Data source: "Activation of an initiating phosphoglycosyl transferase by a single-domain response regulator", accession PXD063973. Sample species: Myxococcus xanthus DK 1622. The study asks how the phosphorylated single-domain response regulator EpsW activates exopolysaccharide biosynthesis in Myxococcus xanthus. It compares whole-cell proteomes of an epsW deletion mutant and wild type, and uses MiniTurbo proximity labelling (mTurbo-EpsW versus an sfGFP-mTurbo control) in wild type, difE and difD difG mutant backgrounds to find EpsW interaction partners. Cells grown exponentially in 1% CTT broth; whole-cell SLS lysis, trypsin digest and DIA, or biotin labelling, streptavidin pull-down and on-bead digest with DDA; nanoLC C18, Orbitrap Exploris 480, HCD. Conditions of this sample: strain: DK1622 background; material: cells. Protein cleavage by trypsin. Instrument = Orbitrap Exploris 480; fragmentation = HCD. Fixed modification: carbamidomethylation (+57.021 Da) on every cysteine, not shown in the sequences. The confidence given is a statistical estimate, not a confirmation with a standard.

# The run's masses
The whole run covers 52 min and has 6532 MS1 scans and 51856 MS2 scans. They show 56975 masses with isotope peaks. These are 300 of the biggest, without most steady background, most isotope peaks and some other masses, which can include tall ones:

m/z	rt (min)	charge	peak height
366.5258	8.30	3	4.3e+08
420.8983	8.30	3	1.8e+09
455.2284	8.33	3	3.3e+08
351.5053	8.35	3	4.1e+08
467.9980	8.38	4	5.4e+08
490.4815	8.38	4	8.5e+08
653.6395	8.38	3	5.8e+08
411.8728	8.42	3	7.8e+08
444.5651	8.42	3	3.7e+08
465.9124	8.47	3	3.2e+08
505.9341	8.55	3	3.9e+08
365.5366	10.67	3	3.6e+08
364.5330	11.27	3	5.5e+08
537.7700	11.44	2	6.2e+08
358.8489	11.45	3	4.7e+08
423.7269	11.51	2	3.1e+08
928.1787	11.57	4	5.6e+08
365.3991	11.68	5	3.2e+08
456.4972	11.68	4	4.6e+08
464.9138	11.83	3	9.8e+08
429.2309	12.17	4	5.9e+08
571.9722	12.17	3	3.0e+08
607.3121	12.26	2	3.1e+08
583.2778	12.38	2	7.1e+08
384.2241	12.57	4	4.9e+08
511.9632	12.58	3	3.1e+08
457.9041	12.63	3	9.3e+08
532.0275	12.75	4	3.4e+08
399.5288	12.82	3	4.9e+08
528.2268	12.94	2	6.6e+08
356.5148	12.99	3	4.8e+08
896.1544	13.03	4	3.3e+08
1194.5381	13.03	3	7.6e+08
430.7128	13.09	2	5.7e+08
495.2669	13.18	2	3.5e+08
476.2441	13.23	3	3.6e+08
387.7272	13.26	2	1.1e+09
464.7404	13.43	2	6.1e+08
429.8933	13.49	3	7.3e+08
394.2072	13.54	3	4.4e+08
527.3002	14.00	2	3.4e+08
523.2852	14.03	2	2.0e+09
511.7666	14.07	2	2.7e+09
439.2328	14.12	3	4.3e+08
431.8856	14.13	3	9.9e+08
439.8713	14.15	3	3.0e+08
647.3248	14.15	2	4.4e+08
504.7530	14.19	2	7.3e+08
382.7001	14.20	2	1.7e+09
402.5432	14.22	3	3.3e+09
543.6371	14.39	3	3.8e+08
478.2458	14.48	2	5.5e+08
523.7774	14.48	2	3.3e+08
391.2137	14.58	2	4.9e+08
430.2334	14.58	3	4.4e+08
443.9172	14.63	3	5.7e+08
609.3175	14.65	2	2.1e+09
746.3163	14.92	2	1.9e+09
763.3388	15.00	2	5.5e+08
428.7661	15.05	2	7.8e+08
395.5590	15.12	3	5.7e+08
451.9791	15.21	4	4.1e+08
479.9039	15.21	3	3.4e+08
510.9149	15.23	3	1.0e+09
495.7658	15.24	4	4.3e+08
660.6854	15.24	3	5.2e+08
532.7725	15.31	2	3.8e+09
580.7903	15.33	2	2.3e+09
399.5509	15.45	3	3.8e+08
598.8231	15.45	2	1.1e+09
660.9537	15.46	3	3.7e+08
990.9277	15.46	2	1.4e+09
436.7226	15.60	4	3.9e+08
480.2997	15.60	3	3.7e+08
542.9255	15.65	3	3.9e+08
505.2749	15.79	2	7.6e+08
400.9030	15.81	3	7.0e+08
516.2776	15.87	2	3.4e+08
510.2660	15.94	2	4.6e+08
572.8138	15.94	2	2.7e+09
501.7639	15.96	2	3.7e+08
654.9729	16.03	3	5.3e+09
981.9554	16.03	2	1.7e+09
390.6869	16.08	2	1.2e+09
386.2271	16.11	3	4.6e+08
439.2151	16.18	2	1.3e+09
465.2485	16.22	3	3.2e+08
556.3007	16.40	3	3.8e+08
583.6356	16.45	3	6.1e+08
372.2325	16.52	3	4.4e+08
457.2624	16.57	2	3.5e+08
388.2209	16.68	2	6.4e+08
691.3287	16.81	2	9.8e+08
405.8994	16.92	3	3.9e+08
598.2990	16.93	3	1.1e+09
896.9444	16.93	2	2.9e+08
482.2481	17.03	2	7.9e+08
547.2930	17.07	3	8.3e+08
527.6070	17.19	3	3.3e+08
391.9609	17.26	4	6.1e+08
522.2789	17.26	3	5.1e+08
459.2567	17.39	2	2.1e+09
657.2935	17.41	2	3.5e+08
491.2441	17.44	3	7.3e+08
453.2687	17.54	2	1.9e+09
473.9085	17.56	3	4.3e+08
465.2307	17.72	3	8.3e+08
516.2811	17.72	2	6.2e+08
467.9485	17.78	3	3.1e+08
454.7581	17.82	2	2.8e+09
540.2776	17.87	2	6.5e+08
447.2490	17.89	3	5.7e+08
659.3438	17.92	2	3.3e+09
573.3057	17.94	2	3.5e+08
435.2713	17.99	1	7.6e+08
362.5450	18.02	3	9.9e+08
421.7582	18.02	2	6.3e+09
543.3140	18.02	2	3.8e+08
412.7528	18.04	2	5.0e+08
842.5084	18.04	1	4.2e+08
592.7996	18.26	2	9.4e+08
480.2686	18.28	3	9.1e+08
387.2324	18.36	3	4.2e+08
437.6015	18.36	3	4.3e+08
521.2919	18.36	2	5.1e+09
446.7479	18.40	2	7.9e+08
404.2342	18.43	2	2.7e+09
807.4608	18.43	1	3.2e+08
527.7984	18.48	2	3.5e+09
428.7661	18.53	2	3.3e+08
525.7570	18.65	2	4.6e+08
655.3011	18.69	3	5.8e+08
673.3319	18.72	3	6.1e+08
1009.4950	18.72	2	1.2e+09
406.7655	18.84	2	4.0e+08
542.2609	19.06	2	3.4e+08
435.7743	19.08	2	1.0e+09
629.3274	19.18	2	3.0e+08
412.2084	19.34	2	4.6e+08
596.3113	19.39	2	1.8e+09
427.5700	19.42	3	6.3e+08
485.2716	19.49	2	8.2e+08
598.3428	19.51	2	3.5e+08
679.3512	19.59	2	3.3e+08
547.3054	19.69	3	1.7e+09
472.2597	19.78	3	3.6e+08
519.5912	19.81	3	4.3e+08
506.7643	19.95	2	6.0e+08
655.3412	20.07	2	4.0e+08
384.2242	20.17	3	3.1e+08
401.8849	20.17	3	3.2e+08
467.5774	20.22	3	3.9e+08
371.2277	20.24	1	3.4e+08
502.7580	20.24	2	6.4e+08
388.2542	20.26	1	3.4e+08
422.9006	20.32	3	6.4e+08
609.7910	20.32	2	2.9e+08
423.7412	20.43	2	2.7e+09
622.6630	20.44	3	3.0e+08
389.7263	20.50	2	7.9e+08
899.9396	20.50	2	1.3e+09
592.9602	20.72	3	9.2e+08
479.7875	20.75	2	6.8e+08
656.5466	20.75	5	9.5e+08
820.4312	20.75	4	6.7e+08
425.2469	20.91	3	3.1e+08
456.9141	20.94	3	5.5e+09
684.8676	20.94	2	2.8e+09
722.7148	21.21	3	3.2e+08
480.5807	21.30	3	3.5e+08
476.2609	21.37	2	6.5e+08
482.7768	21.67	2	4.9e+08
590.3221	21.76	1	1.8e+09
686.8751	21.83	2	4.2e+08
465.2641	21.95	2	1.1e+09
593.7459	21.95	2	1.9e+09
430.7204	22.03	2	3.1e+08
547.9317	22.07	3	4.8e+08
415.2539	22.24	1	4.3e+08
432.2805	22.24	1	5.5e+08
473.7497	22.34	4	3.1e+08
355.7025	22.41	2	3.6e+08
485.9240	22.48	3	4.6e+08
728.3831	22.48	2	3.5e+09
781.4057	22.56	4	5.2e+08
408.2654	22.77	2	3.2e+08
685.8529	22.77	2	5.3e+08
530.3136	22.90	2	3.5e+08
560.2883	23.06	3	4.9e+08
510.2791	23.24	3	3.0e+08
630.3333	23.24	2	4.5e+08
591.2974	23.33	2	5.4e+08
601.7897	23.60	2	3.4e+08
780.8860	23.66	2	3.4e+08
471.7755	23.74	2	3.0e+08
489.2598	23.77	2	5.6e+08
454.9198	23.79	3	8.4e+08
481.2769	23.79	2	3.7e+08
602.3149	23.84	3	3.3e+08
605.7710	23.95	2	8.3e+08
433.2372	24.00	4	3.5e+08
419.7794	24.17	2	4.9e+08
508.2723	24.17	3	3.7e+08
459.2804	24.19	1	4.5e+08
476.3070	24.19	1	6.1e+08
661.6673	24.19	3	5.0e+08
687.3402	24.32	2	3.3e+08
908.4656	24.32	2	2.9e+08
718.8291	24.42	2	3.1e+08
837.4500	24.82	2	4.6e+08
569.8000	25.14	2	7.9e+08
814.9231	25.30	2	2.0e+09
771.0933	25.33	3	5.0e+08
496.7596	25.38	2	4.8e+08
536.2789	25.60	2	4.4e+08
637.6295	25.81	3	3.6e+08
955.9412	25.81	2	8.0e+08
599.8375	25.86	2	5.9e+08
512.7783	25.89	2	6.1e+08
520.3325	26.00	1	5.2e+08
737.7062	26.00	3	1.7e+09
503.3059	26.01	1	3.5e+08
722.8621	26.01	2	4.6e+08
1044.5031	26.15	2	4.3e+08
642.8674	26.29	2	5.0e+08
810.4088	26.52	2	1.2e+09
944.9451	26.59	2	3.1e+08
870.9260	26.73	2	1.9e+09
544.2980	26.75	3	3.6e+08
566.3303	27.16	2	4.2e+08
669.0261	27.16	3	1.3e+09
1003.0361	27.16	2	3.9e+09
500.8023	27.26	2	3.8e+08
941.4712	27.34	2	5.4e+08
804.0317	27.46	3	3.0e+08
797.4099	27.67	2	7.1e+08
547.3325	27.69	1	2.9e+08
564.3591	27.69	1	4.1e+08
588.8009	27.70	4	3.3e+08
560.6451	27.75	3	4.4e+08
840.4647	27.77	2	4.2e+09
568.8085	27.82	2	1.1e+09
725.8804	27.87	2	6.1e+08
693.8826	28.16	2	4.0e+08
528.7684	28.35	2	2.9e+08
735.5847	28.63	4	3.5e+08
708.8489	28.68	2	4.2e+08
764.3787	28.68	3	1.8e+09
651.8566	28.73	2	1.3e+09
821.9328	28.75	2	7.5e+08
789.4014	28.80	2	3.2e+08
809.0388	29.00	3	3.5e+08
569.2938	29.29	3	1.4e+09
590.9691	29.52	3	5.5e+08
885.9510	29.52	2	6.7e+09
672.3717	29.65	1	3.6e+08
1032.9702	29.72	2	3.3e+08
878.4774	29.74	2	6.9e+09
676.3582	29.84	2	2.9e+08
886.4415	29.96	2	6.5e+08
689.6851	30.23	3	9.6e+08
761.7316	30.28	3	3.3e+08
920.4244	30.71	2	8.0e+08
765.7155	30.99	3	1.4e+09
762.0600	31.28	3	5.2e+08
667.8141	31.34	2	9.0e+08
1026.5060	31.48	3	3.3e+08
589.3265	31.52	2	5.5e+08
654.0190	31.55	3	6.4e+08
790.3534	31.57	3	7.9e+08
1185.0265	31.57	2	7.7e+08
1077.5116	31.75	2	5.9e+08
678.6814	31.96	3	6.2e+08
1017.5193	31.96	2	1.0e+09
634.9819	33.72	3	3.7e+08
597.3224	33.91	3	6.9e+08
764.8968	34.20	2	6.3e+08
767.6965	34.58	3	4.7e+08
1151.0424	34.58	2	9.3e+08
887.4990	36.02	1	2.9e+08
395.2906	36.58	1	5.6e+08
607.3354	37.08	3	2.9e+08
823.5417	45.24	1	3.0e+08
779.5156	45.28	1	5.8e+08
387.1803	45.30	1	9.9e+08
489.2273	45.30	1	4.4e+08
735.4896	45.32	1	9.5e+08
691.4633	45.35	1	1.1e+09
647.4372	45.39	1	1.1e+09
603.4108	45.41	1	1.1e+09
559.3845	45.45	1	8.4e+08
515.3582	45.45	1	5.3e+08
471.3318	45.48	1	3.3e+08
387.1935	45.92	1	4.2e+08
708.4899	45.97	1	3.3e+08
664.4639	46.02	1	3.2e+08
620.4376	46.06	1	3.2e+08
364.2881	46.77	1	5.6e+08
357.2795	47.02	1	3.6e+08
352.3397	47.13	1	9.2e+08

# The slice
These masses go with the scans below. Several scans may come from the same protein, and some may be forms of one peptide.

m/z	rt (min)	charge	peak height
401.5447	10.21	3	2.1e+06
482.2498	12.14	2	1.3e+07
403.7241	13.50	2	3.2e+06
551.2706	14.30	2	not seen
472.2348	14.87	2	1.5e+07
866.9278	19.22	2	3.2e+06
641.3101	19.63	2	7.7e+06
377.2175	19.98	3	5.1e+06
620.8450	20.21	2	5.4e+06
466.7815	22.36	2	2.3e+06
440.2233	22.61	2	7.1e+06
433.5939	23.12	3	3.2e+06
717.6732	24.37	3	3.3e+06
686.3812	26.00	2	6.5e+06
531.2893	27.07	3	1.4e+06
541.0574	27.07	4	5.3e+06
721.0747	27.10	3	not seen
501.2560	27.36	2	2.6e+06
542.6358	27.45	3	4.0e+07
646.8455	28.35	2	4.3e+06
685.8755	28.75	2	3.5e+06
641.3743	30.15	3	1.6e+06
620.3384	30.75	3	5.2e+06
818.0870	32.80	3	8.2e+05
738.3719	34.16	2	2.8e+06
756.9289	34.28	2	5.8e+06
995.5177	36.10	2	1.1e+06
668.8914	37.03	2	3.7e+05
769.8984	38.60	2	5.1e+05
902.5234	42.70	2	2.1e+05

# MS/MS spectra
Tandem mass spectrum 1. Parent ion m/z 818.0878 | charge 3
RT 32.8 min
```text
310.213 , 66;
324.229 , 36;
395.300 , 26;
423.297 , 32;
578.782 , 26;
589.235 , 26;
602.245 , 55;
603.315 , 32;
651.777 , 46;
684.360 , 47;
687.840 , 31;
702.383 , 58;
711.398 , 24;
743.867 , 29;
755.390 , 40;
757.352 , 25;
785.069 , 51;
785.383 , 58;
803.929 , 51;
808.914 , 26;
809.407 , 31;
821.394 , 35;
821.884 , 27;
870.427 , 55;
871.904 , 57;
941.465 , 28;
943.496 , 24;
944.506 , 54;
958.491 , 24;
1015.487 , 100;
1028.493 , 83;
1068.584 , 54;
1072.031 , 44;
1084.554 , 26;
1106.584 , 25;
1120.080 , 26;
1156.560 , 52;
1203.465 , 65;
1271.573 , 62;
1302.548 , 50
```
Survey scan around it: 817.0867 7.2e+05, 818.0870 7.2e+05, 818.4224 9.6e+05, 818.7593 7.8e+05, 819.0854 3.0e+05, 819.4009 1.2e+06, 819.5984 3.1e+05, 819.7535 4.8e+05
Fragment matches: 310.213 = b3 | 324.229 = int(PLI) | 395.300 = a4 | 423.297 = b4 | 578.782 = y11(2+) | 684.360 = y5 | 755.390 = y6 | 757.352 = y14(2+) | 785.069 = y23(3+) | 821.394 = y16(2+) | 870.427 = y7 | 871.904 = y17(2+) | 941.465 = y8 | 1015.487 = y20(2+) | 1028.493 = y9 | 1068.584 = b11 | 1072.031 = y21(2+) | 1156.560 = y11 | 1271.573 = y12
First choice: VPLISSITGAEIDGASADASHWVR
Estimated probability: 0.99
From: Polyketide synthase type I (MXAN_4530, Q1D3S5)

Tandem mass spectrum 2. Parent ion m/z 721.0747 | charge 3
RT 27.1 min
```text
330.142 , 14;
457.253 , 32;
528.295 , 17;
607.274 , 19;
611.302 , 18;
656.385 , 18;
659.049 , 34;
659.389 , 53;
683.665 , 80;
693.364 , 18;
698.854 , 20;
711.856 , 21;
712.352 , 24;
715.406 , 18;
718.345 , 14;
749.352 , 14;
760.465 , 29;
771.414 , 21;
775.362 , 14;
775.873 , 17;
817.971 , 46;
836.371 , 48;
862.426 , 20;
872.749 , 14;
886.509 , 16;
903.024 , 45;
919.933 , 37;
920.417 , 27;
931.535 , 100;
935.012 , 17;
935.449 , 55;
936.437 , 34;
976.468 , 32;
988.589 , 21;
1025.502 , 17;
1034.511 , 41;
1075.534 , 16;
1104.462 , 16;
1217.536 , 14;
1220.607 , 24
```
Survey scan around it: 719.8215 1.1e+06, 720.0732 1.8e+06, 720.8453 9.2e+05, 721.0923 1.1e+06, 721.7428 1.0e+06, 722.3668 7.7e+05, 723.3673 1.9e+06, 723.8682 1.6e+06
Fragment matches: 457.253 = y4 | 528.295 = y5 | 656.385 = y6 | 715.406 = parent-NH3(3+) | 760.465 = y14(2+) | 771.414 = y7 | 817.971 = y15(2+) | 903.024 = y17(2+) | 931.535 = y18(2+)
First choice: ADLGGIDLRPGLLVDKAPGQR
Estimated probability: 0.90
From: AsmA family protein (MXAN_0182, Q1DFV8)

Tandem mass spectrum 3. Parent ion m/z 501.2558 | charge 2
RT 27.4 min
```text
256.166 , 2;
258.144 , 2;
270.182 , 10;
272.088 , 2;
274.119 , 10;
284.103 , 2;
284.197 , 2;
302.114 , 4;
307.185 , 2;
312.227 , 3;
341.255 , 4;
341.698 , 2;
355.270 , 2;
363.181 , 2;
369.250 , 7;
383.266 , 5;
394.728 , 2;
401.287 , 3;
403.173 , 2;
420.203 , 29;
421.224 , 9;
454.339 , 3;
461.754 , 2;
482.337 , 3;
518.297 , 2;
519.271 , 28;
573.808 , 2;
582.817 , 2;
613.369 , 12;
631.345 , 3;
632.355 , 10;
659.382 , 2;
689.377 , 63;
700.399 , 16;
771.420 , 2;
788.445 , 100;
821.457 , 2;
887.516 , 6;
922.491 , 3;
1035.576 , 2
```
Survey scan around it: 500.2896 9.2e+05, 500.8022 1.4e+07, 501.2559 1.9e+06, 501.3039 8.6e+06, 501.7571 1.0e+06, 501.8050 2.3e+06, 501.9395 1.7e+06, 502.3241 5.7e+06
Fragment matches: 274.119 = a2 | 284.103 = b2-H2O | 302.114 = b2 | 307.185 = y5(2+) | 341.698 = y6-H2O(2+) | 401.287 = y3 | 613.369 = y5 | 700.399 = y6
First choice: DWSPDLLR
Estimated probability: 0.40
From: O-antigen biosynthesis protein RfbC (rfbC, Q50864), if the peptide is right

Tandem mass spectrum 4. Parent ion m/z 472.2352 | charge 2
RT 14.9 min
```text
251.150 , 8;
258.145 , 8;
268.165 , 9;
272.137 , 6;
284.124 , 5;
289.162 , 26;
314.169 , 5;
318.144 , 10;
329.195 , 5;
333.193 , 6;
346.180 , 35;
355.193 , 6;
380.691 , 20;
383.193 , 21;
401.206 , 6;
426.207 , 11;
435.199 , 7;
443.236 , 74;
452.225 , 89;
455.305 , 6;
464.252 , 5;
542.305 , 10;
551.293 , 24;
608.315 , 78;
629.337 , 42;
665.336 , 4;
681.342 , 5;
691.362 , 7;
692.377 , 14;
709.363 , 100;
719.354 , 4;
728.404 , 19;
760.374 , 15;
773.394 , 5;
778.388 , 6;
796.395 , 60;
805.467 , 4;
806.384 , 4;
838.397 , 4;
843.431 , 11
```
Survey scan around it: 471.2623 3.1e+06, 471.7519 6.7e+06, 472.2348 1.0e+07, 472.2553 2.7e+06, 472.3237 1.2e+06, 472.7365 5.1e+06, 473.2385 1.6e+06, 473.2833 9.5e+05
Fragment matches: 258.145 = int(TGV) | 272.137 = y3-NH3 | 289.162 = y3 | 318.144 = b3-H2O | 346.180 = y7-H2O(2+) | 435.199 = y4-NH3 | 452.225 = y4 | 551.293 = y5 | 608.315 = y6 | 709.363 = y7 | 778.388 = y8-H2O | 796.395 = y8
First choice: FSTGVYGGR
Estimated probability: 0.99
From: AsmA family protein (MXAN_0182, Q1DFV8)

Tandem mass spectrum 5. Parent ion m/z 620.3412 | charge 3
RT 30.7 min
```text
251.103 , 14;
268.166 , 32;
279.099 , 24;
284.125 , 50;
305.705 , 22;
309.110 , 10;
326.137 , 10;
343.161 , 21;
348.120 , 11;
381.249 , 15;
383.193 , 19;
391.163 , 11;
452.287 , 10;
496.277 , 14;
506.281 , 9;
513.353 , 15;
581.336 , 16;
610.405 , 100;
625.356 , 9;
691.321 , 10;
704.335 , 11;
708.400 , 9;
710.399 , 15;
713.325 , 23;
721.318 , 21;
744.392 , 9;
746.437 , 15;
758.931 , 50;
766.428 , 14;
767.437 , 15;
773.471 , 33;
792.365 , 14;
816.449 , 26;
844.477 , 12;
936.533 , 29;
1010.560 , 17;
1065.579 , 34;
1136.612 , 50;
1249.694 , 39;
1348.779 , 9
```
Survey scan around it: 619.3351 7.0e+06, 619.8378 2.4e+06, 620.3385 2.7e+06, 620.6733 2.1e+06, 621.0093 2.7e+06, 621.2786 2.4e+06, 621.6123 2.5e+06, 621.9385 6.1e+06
Fragment matches: 268.166 = int(PAV) | 284.125 = int(DPA) | 305.705 = y5(2+) | 326.137 = b3-NH3 | 343.161 = b3 | 381.249 = int(PAVL) | 383.193 = int(DPAV) | 452.287 = int(PAVLA) | 513.353 = y4 | 610.405 = y5 | 625.356 = y10(2+) | 710.399 = y12(2+) | 758.931 = y13(2+) | 773.471 = y6 | 816.449 = y14(2+) | 936.533 = y7 | 1065.579 = y8 | 1136.612 = y9 | 1249.694 = y10 | 1348.779 = y11
First choice: NLDPAVLAEYYPPLRK
Estimated probability: 0.99
From: AsmA family protein (MXAN_0182, Q1DFV8)

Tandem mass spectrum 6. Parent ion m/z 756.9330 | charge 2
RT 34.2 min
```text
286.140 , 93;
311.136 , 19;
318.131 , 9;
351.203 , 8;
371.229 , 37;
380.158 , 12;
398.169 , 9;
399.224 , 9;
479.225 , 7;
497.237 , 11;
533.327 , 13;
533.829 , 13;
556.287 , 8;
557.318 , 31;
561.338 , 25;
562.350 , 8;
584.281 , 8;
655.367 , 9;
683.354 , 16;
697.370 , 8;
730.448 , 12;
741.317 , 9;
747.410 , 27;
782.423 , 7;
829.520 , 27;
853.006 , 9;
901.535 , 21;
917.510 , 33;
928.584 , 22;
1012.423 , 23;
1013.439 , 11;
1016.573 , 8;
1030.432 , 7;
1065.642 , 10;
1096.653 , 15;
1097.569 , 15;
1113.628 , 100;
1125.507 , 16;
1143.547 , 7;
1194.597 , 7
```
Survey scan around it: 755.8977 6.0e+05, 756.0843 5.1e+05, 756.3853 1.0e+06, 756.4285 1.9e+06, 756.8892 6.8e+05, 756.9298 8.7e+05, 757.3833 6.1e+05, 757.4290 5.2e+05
Fragment matches: none made
First choice: no peptide assigned
Some peaks fit a peptide that may have been co-isolated: FGLEHVVLTDLIR (2+, m/z 756.43): 584.281 = b5 | 683.354 = b6 | 730.448 = y6 | 782.423 = b7 | 829.520 = y7 | 928.584 = y8 | 1065.642 = y9

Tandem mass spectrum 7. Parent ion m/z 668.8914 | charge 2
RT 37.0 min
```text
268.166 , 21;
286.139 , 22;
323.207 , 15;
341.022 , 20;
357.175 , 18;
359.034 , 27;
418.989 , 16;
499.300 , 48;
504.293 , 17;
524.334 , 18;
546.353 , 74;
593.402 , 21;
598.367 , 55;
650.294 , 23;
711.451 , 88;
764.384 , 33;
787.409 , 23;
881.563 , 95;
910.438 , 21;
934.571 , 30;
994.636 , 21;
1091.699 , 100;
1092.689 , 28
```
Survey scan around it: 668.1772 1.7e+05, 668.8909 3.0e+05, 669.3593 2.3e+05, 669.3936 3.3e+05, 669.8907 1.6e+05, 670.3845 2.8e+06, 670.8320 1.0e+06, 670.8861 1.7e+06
Fragment matches: 268.166 = int(PLG) | 499.300 = y5 | 546.353 = y11(2+) | 593.402 = int(PLGLLV) | 598.367 = y6 | 711.451 = y7 | 881.563 = y9 | 994.636 = y10 | 1091.699 = y11
First choice: MNPLGLLVVGAPR
Estimated probability: 0.99
From: protein-glutamate methylesterase (MXAN_0714, Q1DEE1)

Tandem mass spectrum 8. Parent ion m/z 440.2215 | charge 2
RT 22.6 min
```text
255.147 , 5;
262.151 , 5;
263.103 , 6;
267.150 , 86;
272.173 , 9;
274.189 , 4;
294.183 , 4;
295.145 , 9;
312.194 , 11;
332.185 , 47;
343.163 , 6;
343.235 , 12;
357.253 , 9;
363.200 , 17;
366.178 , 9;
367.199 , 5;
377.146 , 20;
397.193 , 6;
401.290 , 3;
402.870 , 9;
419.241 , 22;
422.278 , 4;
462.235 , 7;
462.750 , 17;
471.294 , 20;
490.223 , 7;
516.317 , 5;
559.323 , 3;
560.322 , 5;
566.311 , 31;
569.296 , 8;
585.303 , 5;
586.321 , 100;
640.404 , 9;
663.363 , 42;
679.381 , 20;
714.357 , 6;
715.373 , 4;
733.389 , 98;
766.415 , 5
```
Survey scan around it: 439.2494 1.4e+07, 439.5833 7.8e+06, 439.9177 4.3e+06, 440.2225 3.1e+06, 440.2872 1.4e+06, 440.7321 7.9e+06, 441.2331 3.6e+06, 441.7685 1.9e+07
Fragment matches: 255.147 = y2-NH3 | 272.173 = y2 | 332.185 = y5(2+) | 419.241 = y3 | 566.311 = y4 | 663.363 = y5
First choice: TDPFFPR
Estimated probability: 0.80
From: Tetratricopeptide repeat protein (MXAN_2541, Q1D9B3), if the peptide is right

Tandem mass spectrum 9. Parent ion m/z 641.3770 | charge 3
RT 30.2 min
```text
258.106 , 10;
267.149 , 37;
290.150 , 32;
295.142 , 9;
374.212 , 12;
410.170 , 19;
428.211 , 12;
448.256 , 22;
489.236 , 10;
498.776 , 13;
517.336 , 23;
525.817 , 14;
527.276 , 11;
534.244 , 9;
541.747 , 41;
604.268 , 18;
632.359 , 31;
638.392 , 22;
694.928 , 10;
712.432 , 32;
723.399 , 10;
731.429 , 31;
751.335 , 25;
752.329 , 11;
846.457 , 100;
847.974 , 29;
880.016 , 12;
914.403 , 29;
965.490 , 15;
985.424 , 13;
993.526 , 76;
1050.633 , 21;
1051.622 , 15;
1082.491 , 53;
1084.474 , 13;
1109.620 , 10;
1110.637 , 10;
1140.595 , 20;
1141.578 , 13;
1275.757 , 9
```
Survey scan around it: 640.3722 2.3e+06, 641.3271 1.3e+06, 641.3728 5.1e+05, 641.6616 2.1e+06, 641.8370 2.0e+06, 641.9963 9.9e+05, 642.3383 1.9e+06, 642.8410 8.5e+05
Fragment matches: 525.817 = y9(2+) | 638.392 = y11(2+) | 694.928 = y12(2+) | 712.432 = y6 | 880.016 = y16(2+) | 1050.633 = y9 | 1275.757 = y11
First choice: YGAELLPKPIQPVELVR
Estimated probability: 0.90
From: Response regulator (MXAN_0763, Q1DE94)
Further peaks fit a co-eluting peptide: VEQAVITVPAYFDDAQR (3+, m/z 641.33): 374.212 = y3 | 428.211 = b4 | 489.236 = y4 | 604.268 = y5 | 751.335 = y6 | 1082.491 = y9

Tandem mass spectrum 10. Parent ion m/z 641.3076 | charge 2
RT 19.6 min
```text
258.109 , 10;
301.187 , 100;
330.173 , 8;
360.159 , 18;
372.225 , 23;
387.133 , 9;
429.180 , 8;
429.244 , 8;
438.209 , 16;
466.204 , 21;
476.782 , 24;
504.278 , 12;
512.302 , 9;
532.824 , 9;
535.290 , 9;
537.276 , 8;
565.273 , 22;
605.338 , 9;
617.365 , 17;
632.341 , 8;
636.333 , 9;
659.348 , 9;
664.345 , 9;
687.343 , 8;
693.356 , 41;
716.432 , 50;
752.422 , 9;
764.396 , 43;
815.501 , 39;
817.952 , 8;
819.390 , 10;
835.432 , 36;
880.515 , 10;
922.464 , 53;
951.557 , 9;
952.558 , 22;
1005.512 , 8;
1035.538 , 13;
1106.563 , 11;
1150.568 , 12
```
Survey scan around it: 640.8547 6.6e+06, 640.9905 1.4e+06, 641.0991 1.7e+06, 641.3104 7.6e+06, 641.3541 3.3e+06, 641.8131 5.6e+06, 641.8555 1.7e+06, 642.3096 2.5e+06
Fragment matches: 301.187 = y3 | 360.159 = b3 | 372.225 = y4 | 429.180 = b4-H2O | 535.290 = y5 | 636.333 = y6 | 693.356 = y7 | 764.396 = y8 | 835.432 = y9 | 922.464 = y10 | 1035.538 = y11 | 1150.568 = y12
First choice: MDLSAAGTYAPGK
Estimated probability: 0.99
From: AsmA family protein (MXAN_0182, Q1DFV8)
Further peaks fit a co-eluting peptide: AGEAHVVLSLER (2+, m/z 640.85): 258.109 = b3 | 466.204 = b5 | 504.278 = y4 | 565.273 = b6 | 617.365 = y5 | 664.345 = b7 | 716.432 = y6 | 815.501 = y7 | 952.558 = y8

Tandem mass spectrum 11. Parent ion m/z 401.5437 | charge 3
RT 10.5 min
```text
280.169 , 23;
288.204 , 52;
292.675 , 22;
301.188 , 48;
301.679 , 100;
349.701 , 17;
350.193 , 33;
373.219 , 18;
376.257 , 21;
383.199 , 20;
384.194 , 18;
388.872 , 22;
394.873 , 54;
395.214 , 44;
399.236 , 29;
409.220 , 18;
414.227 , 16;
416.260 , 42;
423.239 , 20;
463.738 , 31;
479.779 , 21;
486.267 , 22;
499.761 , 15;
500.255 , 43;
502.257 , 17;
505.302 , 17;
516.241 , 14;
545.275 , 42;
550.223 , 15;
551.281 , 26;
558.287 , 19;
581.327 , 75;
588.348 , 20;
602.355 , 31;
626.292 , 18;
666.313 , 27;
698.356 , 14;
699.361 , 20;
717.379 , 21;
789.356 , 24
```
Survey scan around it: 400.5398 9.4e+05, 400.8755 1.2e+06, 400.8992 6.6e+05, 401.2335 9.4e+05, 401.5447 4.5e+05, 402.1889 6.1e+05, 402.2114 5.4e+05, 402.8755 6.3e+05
Fragment matches: 301.188 = y3 | 463.738 = y9(2+) | 500.255 = b9(2+) | 545.275 = y10(2+)
First choice: LYDRDPAAPGK
Estimated probability: 0.90
From: Polyketide synthase type I (MXAN_4530, Q1D3S5)

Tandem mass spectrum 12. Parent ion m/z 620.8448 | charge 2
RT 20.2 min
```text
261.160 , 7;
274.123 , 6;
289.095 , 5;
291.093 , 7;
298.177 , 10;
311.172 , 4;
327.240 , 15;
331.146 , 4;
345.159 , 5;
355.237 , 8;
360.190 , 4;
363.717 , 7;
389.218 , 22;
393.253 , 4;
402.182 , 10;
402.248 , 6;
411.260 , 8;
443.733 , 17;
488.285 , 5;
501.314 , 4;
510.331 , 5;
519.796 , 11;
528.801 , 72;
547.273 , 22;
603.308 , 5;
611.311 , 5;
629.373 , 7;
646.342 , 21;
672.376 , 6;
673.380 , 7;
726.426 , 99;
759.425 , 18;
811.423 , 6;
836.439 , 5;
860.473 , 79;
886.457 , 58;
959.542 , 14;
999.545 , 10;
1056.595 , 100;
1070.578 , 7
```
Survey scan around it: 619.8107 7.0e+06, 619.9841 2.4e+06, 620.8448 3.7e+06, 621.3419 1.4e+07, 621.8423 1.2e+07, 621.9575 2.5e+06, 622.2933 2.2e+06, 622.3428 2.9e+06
Fragment matches: 327.240 = a4 | 345.159 = int(AIC) | 355.237 = b4 | 363.717 = y8(2+) | 402.248 = y4 | 443.733 = y9(2+) | 501.314 = y5 | 629.373 = y7 | 726.426 = y8 | 886.457 = y9 | 999.545 = y10 | 1070.578 = y11
First choice: VAAICPGAVGAVR
Estimated probability: 0.99
From: O-antigen biosynthesis protein RfbC (rfbC, Q50864)
Further peaks fit a co-eluting peptide: GQPVTLVGDEVK (2+, m/z 621.34): 547.273 = y5 | 646.342 = y6 | 759.425 = y7 | 860.473 = y8 | 959.542 = y9 | 1056.595 = y10

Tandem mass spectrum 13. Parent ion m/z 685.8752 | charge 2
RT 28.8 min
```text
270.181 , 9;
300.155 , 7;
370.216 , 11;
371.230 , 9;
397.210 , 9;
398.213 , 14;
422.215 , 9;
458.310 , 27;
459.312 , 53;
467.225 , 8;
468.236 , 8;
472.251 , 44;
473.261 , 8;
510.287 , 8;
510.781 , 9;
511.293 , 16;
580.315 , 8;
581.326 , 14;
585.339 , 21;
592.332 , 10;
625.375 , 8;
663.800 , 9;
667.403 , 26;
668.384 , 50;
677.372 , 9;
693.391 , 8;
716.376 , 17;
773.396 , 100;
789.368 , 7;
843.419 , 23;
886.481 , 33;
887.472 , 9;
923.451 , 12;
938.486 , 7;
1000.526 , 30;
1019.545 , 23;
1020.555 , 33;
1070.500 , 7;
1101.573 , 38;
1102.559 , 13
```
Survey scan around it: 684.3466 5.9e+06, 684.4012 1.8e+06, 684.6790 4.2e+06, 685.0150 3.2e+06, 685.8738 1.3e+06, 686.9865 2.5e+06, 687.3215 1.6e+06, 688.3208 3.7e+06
Fragment matches: 270.181 = b3 | 371.230 = b4 | 472.251 = y4 | 581.326 = b6-NH3 | 585.339 = y5 | 716.376 = y6 | 773.396 = y7 | 886.481 = y8 | 1000.526 = y9 | 1101.573 = y10
First choice: GLVTNLGMLPAER
Estimated probability: 0.99
From: O-antigen biosynthesis protein RfbC (rfbC, Q50864)

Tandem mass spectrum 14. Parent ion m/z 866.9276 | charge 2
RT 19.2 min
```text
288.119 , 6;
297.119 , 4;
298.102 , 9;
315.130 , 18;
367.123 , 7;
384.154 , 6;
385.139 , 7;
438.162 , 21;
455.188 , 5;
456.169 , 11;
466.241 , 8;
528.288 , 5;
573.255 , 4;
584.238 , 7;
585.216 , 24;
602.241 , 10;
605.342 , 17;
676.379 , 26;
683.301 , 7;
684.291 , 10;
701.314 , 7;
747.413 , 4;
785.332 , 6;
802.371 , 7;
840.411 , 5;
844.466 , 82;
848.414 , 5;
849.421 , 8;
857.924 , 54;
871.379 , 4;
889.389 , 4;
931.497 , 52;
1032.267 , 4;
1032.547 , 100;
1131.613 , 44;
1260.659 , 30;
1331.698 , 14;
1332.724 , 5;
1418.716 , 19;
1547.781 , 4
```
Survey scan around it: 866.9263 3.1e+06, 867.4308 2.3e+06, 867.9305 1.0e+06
Fragment matches: 288.119 = int(ESA) | 297.119 = b3-H2O | 298.102 = b3-NH3 | 315.130 = b3 | 384.154 = b4-H2O | 385.139 = b4-NH3 | 455.188 = b5-H2O | 456.169 = b5-NH3 | 466.241 = y3 | 584.238 = b6-H2O | 585.216 = b6-NH3 | 602.241 = b6 | 676.379 = y5 | 683.301 = b7-H2O | 684.291 = b7-NH3 | 701.314 = b7 | 747.413 = y6 | 785.332 = b8-NH3 | 844.466 = y7 | 857.924 = parent-H2O(2+) | 871.379 = b9-H2O | 889.389 = b9 | 931.497 = y8 | 1032.547 = y9 | 1131.613 = y10 | 1260.659 = y11 | 1331.698 = y12 | 1418.716 = y13 | 1547.781 = y14
First choice: QGESAEVTSPAPIQYR
Estimated probability: 0.99
From: O-antigen biosynthesis protein RfbC (rfbC, Q50864)

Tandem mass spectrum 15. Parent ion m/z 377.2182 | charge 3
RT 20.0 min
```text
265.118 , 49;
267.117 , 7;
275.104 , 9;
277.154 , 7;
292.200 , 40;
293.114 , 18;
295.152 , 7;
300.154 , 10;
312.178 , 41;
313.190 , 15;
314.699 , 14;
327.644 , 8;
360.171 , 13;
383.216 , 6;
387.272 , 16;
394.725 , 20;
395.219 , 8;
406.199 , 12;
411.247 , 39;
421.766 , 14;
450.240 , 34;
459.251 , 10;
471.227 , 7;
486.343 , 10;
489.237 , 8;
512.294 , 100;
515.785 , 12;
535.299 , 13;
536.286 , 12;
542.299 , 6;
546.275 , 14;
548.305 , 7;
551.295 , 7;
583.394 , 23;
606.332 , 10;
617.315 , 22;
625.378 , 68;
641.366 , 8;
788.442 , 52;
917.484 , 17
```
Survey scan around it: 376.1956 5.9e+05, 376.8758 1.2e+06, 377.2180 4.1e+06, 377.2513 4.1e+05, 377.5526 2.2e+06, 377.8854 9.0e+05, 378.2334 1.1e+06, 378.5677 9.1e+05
Fragment matches: 265.118 = int(EY-CO) | 275.104 = int(EY-H2O) | 277.154 = int(YL) | 293.114 = int(EY) | 295.152 = y2-NH3 | 312.178 = y2 | 313.190 = y5(2+) | 394.725 = y6(2+) | 406.199 = int(LEY) | 411.247 = y3 | 450.240 = y7-H2O(2+) | 459.251 = y7(2+) | 512.294 = y4 | 515.785 = y8(2+) | 625.378 = y5 | 788.442 = y6 | 917.484 = y7
First choice: VLEYLTVHR
Estimated probability: 0.99
From: O-antigen biosynthesis protein RfbC (rfbC, Q50864)

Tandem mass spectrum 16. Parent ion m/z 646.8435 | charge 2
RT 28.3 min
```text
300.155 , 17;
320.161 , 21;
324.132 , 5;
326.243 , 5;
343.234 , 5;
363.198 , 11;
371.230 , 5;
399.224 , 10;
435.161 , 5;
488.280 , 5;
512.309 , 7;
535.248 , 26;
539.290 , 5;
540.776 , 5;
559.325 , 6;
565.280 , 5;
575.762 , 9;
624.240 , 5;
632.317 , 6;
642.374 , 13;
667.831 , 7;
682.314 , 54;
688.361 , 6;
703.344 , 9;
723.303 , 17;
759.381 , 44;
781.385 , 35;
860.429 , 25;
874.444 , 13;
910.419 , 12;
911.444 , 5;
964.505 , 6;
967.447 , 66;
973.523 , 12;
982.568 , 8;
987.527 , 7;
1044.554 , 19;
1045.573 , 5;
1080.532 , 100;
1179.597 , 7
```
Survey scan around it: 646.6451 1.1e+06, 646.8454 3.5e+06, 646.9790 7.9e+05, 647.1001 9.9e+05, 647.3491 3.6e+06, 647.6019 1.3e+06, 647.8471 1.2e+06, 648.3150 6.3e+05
Fragment matches: 300.155 = int(LGE) | 326.243 = b3 | 363.198 = y3 | 399.224 = int(VLGE) | 512.309 = b5 | 535.248 = y5 | 540.776 = y10(2+) | 682.314 = y6 | 781.385 = y7 | 910.419 = y8 | 967.447 = y9 | 1080.532 = y10 | 1179.597 = y11
First choice: IVLGEVFGDTSR
Estimated probability: 0.99
From: 2-dehydropantoate 2-reductase (panE, Q1D7P9)
Further peaks fit a co-eluting peptide: EHGEGGGVPMIWEAVQNK (3+, m/z 646.64): 324.132 = b3 | 488.280 = y4 | 624.240 = b7 | 688.361 = y6 | 723.303 = b8 | 874.444 = y7 | 987.527 = y8

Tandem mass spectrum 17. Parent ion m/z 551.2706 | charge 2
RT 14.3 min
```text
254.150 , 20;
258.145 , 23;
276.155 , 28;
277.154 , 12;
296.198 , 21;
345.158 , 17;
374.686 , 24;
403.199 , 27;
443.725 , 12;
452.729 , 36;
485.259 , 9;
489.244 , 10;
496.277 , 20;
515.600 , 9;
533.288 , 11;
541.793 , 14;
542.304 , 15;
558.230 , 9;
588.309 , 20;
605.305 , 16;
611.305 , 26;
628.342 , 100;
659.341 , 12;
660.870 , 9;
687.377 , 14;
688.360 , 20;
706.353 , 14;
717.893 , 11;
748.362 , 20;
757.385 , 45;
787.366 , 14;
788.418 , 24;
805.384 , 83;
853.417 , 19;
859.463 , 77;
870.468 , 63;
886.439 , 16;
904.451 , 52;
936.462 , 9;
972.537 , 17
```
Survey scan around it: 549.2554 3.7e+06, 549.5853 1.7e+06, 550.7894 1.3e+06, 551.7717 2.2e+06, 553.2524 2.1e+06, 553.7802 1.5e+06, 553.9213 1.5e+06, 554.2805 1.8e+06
Fragment matches: 345.158 = b3 | 611.305 = y5-NH3 | 628.342 = y5 | 757.385 = y6 | 870.468 = y7
First choice: ACLEPEQVR
Estimated probability: 0.90
From: Hydrolase, alpha/beta fold family (MXAN_5745, Q1D0E1)

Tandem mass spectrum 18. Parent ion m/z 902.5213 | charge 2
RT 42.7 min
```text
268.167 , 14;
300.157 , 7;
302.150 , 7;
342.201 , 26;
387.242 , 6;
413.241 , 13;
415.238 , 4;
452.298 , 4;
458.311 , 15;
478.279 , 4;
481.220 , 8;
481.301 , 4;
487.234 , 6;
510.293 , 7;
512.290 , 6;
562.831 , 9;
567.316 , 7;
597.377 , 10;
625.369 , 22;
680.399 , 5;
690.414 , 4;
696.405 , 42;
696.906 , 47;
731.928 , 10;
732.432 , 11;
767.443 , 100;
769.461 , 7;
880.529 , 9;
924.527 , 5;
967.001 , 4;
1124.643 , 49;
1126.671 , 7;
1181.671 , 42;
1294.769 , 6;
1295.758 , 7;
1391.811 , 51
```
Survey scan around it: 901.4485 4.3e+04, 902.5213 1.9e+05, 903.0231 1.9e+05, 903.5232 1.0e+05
Fragment matches: 268.167 = int(PLG) | 300.157 = int(DLA) | 302.150 = int(GPF) | 342.201 = b3 | 413.241 = b4 | 415.238 = int(LGPF) | 458.311 = y4 | 510.293 = b5 | 512.290 = int(PLGPF) | 562.831 = y10(2+) | 625.369 = int(PLGPFL) | 680.399 = b7 | 696.405 = y13(2+) | 696.906 = y13(2+) M+1 | 731.928 = y14(2+) | 732.432 = y14(2+) M+1 | 767.443 = y7 | 880.529 = y8 | 924.527 = b9 | 1124.643 = y10 | 1181.671 = y11 | 1294.769 = y12 | 1391.811 = y13
First choice: IDLAPLGPFLPPDIGLR
Estimated probability: 0.99
From: AsmA family protein (MXAN_0182, Q1DFV8)

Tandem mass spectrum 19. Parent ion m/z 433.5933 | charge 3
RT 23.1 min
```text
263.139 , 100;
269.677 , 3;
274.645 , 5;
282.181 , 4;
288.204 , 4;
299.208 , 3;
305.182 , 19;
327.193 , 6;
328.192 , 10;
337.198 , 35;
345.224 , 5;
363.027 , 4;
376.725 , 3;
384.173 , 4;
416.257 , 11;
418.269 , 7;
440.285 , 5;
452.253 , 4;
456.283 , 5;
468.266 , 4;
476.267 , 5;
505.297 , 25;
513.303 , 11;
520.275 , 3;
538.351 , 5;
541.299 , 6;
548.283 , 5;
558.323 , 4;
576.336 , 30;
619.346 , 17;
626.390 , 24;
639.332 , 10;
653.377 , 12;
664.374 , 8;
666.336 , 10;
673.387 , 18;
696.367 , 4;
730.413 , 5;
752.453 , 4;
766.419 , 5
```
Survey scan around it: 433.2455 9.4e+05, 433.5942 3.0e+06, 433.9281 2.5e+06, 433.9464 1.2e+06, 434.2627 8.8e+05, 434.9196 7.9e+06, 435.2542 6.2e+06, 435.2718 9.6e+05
Fragment matches: 305.182 = y3 | 328.192 = y7-H2O(2+) | 337.198 = y7(2+) | 418.269 = y4 | 456.283 = b4 | 505.297 = y5 | 558.323 = y6-H2O | 576.336 = y6 | 626.390 = b6 | 673.387 = y7 | 730.413 = y8
First choice: LKVDLGPASLTGK
Estimated probability: 0.99
From: AsmA family protein (MXAN_0182, Q1DFV8)

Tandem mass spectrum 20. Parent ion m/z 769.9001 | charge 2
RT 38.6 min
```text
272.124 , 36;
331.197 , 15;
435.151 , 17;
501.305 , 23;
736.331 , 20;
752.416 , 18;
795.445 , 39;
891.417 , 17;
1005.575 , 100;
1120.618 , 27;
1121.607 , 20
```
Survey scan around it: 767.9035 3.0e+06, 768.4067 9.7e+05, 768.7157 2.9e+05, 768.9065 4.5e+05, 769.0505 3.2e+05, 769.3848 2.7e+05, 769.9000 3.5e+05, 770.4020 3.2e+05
Fragment matches: 272.124 = b3 | 331.197 = y3 | 435.151 = int(DGFD) | 501.305 = y5 | 795.445 = y7 | 891.417 = b8 | 1005.575 = y9 | 1120.618 = y10
First choice: VDGFDPLFFGISPK
Estimated probability: 0.99
From: Polyketide synthase type I (MXAN_4530, Q1D3S5)

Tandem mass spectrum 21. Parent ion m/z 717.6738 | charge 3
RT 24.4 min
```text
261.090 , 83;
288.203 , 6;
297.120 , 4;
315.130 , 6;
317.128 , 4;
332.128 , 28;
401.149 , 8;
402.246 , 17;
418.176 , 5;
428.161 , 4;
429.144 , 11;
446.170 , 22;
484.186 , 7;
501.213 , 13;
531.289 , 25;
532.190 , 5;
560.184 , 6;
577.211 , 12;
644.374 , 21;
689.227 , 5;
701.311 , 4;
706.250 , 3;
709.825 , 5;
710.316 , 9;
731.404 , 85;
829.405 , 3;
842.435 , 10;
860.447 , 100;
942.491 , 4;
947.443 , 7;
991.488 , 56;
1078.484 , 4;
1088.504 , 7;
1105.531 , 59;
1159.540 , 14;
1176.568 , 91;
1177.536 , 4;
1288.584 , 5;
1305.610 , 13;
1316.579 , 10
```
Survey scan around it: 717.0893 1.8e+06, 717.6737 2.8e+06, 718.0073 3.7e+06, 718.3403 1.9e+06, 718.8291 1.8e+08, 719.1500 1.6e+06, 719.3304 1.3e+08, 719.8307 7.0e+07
Fragment matches: 829.405 = b8 | 942.491 = b9 | 947.443 = y8 | 1078.484 = y9
First choice: SQKLDADALMMSEEEVQAR
Estimated probability: 0.60
From: AsmA family protein (MXAN_0182, Q1DFV8), if the peptide is right

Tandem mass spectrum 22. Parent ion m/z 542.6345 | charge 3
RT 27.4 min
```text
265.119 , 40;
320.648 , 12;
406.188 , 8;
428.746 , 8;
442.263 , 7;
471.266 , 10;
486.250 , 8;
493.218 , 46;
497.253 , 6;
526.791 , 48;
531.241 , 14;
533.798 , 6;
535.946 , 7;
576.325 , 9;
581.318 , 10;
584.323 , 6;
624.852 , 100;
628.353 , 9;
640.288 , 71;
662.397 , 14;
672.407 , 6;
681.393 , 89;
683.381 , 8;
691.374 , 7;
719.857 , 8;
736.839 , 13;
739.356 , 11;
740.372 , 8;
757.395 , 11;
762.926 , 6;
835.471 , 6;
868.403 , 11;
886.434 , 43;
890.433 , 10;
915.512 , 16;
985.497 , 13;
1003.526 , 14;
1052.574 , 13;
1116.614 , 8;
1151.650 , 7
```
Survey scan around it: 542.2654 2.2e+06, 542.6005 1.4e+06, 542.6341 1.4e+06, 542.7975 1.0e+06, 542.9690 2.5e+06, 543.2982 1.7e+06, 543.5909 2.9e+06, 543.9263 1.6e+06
Fragment matches: 265.119 = b2 | 526.791 = y9(2+) | 576.325 = y10(2+) | 624.852 = y11(2+) | 681.393 = y12(2+) | 762.926 = y13(2+) | 915.512 = y8 | 1052.574 = y9 | 1151.650 = y10
First choice: TYLPVHDQLEALVK
Estimated probability: 0.90
From: Tetratricopeptide repeat protein (MXAN_2541, Q1D9B3)

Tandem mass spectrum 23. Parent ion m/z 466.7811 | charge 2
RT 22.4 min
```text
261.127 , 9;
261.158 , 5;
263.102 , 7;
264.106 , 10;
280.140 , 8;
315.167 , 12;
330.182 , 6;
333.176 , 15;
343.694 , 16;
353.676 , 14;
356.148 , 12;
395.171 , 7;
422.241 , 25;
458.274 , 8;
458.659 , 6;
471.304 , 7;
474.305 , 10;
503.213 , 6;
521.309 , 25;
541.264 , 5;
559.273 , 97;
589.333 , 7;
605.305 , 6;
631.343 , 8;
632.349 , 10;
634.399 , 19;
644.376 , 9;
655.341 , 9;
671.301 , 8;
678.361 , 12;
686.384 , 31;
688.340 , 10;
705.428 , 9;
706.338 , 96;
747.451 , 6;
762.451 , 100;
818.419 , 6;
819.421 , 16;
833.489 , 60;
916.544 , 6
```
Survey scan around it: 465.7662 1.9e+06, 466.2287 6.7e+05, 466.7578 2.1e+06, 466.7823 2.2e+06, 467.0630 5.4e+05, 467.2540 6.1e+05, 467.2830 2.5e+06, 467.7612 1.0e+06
Fragment matches: 261.158 = y5(2+) | 422.241 = y4 | 521.309 = y5 | 634.399 = y6 | 705.428 = y7 | 762.451 = y8 | 833.489 = y9
First choice: VAGALVGFAK
Estimated probability: 0.99
From: O-antigen biosynthesis protein RfbC (rfbC, Q50864)
Further peaks fit a co-eluting peptide: LLFPEEGK (2+, m/z 466.76): 333.176 = y3 | 559.273 = y5 | 706.338 = y6 | 819.421 = y7

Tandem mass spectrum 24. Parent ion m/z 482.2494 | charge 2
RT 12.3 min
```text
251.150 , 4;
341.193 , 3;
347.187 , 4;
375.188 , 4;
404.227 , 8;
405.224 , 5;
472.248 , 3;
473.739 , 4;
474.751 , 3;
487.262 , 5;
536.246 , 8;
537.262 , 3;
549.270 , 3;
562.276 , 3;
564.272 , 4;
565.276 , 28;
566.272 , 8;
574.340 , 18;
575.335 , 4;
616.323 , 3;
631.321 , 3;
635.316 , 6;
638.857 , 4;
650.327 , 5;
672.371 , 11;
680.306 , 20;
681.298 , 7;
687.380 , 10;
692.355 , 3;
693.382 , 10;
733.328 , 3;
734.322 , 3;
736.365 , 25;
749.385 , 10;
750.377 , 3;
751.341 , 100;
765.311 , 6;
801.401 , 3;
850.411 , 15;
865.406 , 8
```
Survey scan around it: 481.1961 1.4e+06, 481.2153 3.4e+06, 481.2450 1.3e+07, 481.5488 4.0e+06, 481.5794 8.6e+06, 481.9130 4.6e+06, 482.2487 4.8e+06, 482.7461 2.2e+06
Fragment matches: 473.739 = parent-NH3(2+) | 565.276 = y5 | 680.306 = y6 | 733.328 = y7-H2O | 734.322 = y7-NH3 | 751.341 = y7 | 850.411 = y8
First choice: IVADGTTMR
Estimated probability: 0.99
From: AsmA family protein (MXAN_0182, Q1DFV8)

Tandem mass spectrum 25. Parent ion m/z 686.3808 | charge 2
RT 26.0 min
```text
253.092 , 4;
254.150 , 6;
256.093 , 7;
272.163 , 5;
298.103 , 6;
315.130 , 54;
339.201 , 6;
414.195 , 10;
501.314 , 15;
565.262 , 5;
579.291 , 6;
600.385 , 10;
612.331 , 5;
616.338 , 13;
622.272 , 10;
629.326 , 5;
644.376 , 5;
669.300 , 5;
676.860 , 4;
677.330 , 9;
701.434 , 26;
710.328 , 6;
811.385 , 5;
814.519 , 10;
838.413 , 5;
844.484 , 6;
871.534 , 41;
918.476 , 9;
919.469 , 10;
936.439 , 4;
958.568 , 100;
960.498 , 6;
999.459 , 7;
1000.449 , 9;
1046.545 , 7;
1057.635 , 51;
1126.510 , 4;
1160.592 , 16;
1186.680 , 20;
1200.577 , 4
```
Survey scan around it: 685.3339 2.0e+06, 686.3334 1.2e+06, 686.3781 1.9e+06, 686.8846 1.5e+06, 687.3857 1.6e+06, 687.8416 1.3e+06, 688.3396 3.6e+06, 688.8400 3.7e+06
Fragment matches: 298.103 = b3-NH3 | 315.130 = b3 | 414.195 = b4 | 501.314 = y4 | 600.385 = y5 | 701.434 = y6 | 814.519 = y7 | 871.534 = y8 | 958.568 = y9 | 1057.635 = y10 | 1186.680 = y11
First choice: NAEVSGLTVNLVR
Estimated probability: 0.99
From: AsmA family protein (MXAN_0182, Q1DFV8)
Further peaks fit a co-eluting peptide: VLNSDSILQIDR (2+, m/z 686.87): 644.376 = y5 | 844.484 = y7 | 1046.545 = y9 | 1160.592 = y10

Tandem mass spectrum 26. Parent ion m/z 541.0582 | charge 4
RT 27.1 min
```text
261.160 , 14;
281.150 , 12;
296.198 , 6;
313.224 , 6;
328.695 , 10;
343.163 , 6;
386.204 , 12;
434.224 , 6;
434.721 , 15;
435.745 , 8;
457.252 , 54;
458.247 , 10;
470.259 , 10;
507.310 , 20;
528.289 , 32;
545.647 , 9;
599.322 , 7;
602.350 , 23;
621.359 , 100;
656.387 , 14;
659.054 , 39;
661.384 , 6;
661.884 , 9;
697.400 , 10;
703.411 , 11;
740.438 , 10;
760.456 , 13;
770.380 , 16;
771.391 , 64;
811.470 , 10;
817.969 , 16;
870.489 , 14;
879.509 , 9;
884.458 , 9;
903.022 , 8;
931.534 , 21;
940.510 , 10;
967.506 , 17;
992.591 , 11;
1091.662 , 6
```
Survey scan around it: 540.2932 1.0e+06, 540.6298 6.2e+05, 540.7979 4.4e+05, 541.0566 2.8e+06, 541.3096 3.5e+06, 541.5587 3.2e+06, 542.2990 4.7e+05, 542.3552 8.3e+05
The same neutral mass as scan 2, in a different charge state and at about the same time. The peaks in common include scan 2's y4, y5, y6, y14(2+), y15(2+), y17(2+) and y18(2+).
Fragment matches: 328.695 = y6(2+) | 343.163 = int(DLGG) | 386.204 = y7(2+) | 435.745 = y8(2+) | 457.252 = y4 | 507.310 = y14(3+) | 528.289 = y5 | 545.647 = y15(3+) | 602.350 = y17(3+) | 621.359 = y18(3+) | 656.387 = y6 | 659.054 = y19(3+) | 697.400 = y20(3+) | 760.456 = y14(2+) | 817.969 = y15(2+) | 870.489 = y8 | 903.022 = y17(2+) | 931.534 = y18(2+)
First choice: ADLGGIDLRPGLLVDKAPGQR
Estimated probability: 0.99
From: AsmA family protein (MXAN_0182, Q1DFV8)

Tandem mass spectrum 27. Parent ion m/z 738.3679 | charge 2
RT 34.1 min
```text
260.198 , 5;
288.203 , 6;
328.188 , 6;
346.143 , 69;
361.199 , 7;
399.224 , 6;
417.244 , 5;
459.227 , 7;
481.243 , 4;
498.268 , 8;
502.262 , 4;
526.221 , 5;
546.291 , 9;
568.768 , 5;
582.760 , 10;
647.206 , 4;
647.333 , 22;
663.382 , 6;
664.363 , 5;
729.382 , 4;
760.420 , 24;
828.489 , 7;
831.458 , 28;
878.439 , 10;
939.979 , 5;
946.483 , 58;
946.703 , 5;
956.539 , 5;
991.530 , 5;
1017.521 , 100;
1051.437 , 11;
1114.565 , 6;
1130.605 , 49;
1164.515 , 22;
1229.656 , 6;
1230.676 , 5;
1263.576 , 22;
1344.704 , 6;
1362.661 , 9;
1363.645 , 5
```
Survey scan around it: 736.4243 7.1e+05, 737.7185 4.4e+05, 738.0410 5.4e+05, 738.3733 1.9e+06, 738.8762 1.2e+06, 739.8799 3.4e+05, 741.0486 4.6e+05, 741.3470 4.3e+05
Fragment matches: 288.203 = y2 | 328.188 = int(DVL) | 346.143 = b3 | 399.224 = int(DVLA) | 417.244 = y3 | 459.227 = b4 | 546.291 = y4 | 647.333 = y5 | 760.420 = y6 | 831.458 = y7 | 946.483 = y8 | 1017.521 = y9 | 1130.605 = y10 | 1344.704 = y12
First choice: MDVLADALTEELR
Estimated probability: 0.90
From: Polyketide synthase type I (MXAN_4530, Q1D3S5)

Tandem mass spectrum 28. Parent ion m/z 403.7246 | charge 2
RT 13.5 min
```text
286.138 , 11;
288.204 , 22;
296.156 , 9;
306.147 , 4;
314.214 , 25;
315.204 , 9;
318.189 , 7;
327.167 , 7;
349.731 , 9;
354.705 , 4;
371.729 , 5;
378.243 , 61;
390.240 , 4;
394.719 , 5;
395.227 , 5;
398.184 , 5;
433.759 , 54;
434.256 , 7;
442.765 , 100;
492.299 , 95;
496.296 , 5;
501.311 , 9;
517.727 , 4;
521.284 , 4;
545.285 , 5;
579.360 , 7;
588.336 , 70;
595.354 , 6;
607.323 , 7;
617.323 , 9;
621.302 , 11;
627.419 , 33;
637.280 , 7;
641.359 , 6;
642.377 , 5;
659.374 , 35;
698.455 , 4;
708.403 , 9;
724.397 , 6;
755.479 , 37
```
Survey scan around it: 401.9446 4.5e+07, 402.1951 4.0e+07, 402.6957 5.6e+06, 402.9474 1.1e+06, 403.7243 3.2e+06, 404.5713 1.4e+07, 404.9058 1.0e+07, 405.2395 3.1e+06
Fragment matches: 306.147 = b3 | 315.204 = y3 | 394.719 = parent-H2O(2+) | 501.311 = y5 | 588.336 = y6 | 641.359 = y7-H2O | 659.374 = y7
First choice: FASVSAPK
Estimated probability: 0.95
From: Polyketide synthase type I (MXAN_4530, Q1D3S5)

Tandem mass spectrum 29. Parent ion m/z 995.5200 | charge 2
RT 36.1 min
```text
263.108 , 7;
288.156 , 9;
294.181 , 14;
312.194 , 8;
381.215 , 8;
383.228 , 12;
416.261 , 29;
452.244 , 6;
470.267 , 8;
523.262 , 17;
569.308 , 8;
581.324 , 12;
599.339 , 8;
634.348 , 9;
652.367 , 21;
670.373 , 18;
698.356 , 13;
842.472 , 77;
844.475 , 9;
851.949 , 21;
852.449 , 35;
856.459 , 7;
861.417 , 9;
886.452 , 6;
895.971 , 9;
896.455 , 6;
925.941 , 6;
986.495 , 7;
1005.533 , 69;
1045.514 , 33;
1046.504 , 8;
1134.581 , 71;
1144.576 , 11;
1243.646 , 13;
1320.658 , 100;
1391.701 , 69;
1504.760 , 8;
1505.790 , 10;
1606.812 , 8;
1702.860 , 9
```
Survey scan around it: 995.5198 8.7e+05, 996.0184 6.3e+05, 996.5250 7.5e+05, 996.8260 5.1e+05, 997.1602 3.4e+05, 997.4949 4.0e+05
Fragment matches: 288.156 = b3 | 294.181 = int(PTL-H2O) | 312.194 = int(PTL) | 383.228 = int(PTLA) | 416.261 = y4 | 569.308 = int(PTLAW) | 581.324 = b6-H2O | 599.339 = b6 | 652.367 = b7-H2O | 670.373 = b7 | 842.472 = y8 | 851.949 = y15(2+) | 852.449 = y15(2+) M+1 | 856.459 = b8 | 886.452 = y16-H2O(2+) | 986.495 = parent-H2O(2+) | 1005.533 = y9 | 1134.581 = y10 | 1320.658 = y11 | 1391.701 = y12 | 1504.760 = y13 | 1702.860 = y15
First choice: SLSPTLAWEYPTLDGLAR
Estimated probability: 0.90
From: Polyketide synthase type I (MXAN_4530, Q1D3S5)

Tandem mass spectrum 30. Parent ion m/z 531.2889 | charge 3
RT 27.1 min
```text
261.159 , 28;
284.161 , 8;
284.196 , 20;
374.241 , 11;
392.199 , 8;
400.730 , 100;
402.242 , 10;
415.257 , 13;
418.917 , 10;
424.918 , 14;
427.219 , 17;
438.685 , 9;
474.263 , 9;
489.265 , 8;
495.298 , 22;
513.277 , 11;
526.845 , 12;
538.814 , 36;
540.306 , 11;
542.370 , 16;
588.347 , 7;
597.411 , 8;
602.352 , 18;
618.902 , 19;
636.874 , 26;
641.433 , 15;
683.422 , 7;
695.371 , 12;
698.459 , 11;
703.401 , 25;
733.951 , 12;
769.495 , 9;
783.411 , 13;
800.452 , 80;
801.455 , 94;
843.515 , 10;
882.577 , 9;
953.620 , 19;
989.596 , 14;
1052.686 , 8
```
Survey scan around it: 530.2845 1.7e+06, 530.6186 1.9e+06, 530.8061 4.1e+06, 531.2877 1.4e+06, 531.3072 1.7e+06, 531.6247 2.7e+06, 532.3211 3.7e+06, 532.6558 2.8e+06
Fragment matches: 424.918 = y12(3+) | 495.298 = y9(2+) | 538.814 = y10(2+) | 588.347 = y11(2+) | 597.411 = y5 | 636.874 = y12(2+) | 698.459 = y6 | 989.596 = y9
First choice: DGFPVSPGHTLVIPR
Estimated probability: 0.90
From: Helicase, DEAD/DEAH family (MXAN_0787, Q1DE73)

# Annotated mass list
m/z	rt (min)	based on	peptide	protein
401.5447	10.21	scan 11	LYDRDPAAPGK	Polyketide synthase type I (Q1D3S5)
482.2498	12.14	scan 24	IVADGTTMR	AsmA family protein (Q1DFV8)
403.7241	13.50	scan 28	FASVSAPK	Polyketide synthase type I (Q1D3S5)
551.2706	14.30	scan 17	ACLEPEQVR	Hydrolase, alpha/beta fold family (Q1D0E1)
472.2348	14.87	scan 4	FSTGVYGGR	AsmA family protein (Q1DFV8)
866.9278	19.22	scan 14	QGESAEVTSPAPIQYR	rfbC
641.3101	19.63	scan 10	MDLSAAGTYAPGK	AsmA family protein (Q1DFV8)
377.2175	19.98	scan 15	VLEYLTVHR	rfbC
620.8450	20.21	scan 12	VAAICPGAVGAVR	rfbC
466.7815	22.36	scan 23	VAGALVGFAK	rfbC
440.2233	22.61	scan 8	TDPFFPR (uncertain)	Tetratricopeptide repeat protein (Q1D9B3), if the peptide is right
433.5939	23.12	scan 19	LKVDLGPASLTGK	AsmA family protein (Q1DFV8)
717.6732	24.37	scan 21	SQKLDADALMMSEEEVQAR (uncertain)	AsmA family protein (Q1DFV8), if the peptide is right
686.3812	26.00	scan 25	NAEVSGLTVNLVR	AsmA family protein (Q1DFV8)
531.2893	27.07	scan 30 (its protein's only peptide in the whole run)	DGFPVSPGHTLVIPR	Helicase, DEAD/DEAH family (Q1DE73) (rests on one peptide)
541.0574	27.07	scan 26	ADLGGIDLRPGLLVDKAPGQR	AsmA family protein (Q1DFV8)
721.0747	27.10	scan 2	ADLGGIDLRPGLLVDKAPGQR	AsmA family protein (Q1DFV8)
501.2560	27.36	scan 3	DWSPDLLR (only a guess)	rfbC, if the peptide is right
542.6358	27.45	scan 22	TYLPVHDQLEALVK	Tetratricopeptide repeat protein (Q1D9B3)
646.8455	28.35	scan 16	IVLGEVFGDTSR	panE
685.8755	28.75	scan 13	GLVTNLGMLPAER	rfbC
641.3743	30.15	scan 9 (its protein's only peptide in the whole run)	YGAELLPKPIQPVELVR	Response regulator (Q1DE94) (rests on one peptide)
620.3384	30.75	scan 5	NLDPAVLAEYYPPLRK	AsmA family protein (Q1DFV8)
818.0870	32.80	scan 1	VPLISSITGAEIDGASADASHWVR	Polyketide synthase type I (Q1D3S5)
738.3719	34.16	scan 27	MDVLADALTEELR	Polyketide synthase type I (Q1D3S5)
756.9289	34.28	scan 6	not assigned	-
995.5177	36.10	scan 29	SLSPTLAWEYPTLDGLAR	Polyketide synthase type I (Q1D3S5)
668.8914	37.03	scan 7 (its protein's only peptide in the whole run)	MNPLGLLVVGAPR	protein-glutamate methylesterase (Q1DEE1) (rests on one peptide)
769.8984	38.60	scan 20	VDGFDPLFFGISPK	Polyketide synthase type I (Q1D3S5)
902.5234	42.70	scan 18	IDLAPLGPFLPPDIGLR	AsmA family protein (Q1DFV8)

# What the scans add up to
- Scans 1, 11, 20, 27, 28 and 29: 6 peptides of Polyketide synthase type I (MXAN_4530, Q1D3S5). These scans cover residues 126-143, 209-219, 231-244, 883-895, 904-927 and 2119-2126 of its 2417 residues.
- Scans 2, 4, 5, 10, 18, 19, 24, 25 and 26: 8 peptides of AsmA family protein (MXAN_0182, Q1DFV8). These scans cover residues 116-128, 252-268, 335-347, 369-384, 456-489 and 608-625 of its 900 residues. Scan 21 may belong here too.
- Scans 12, 13, 14, 15 and 23: 5 peptides of O-antigen biosynthesis protein RfbC (rfbC, Q50864). These scans cover residues 132-140, 174-183, 550-565, 965-977 and 1138-1150 of its 1275 residues. Scan 3 may belong here too.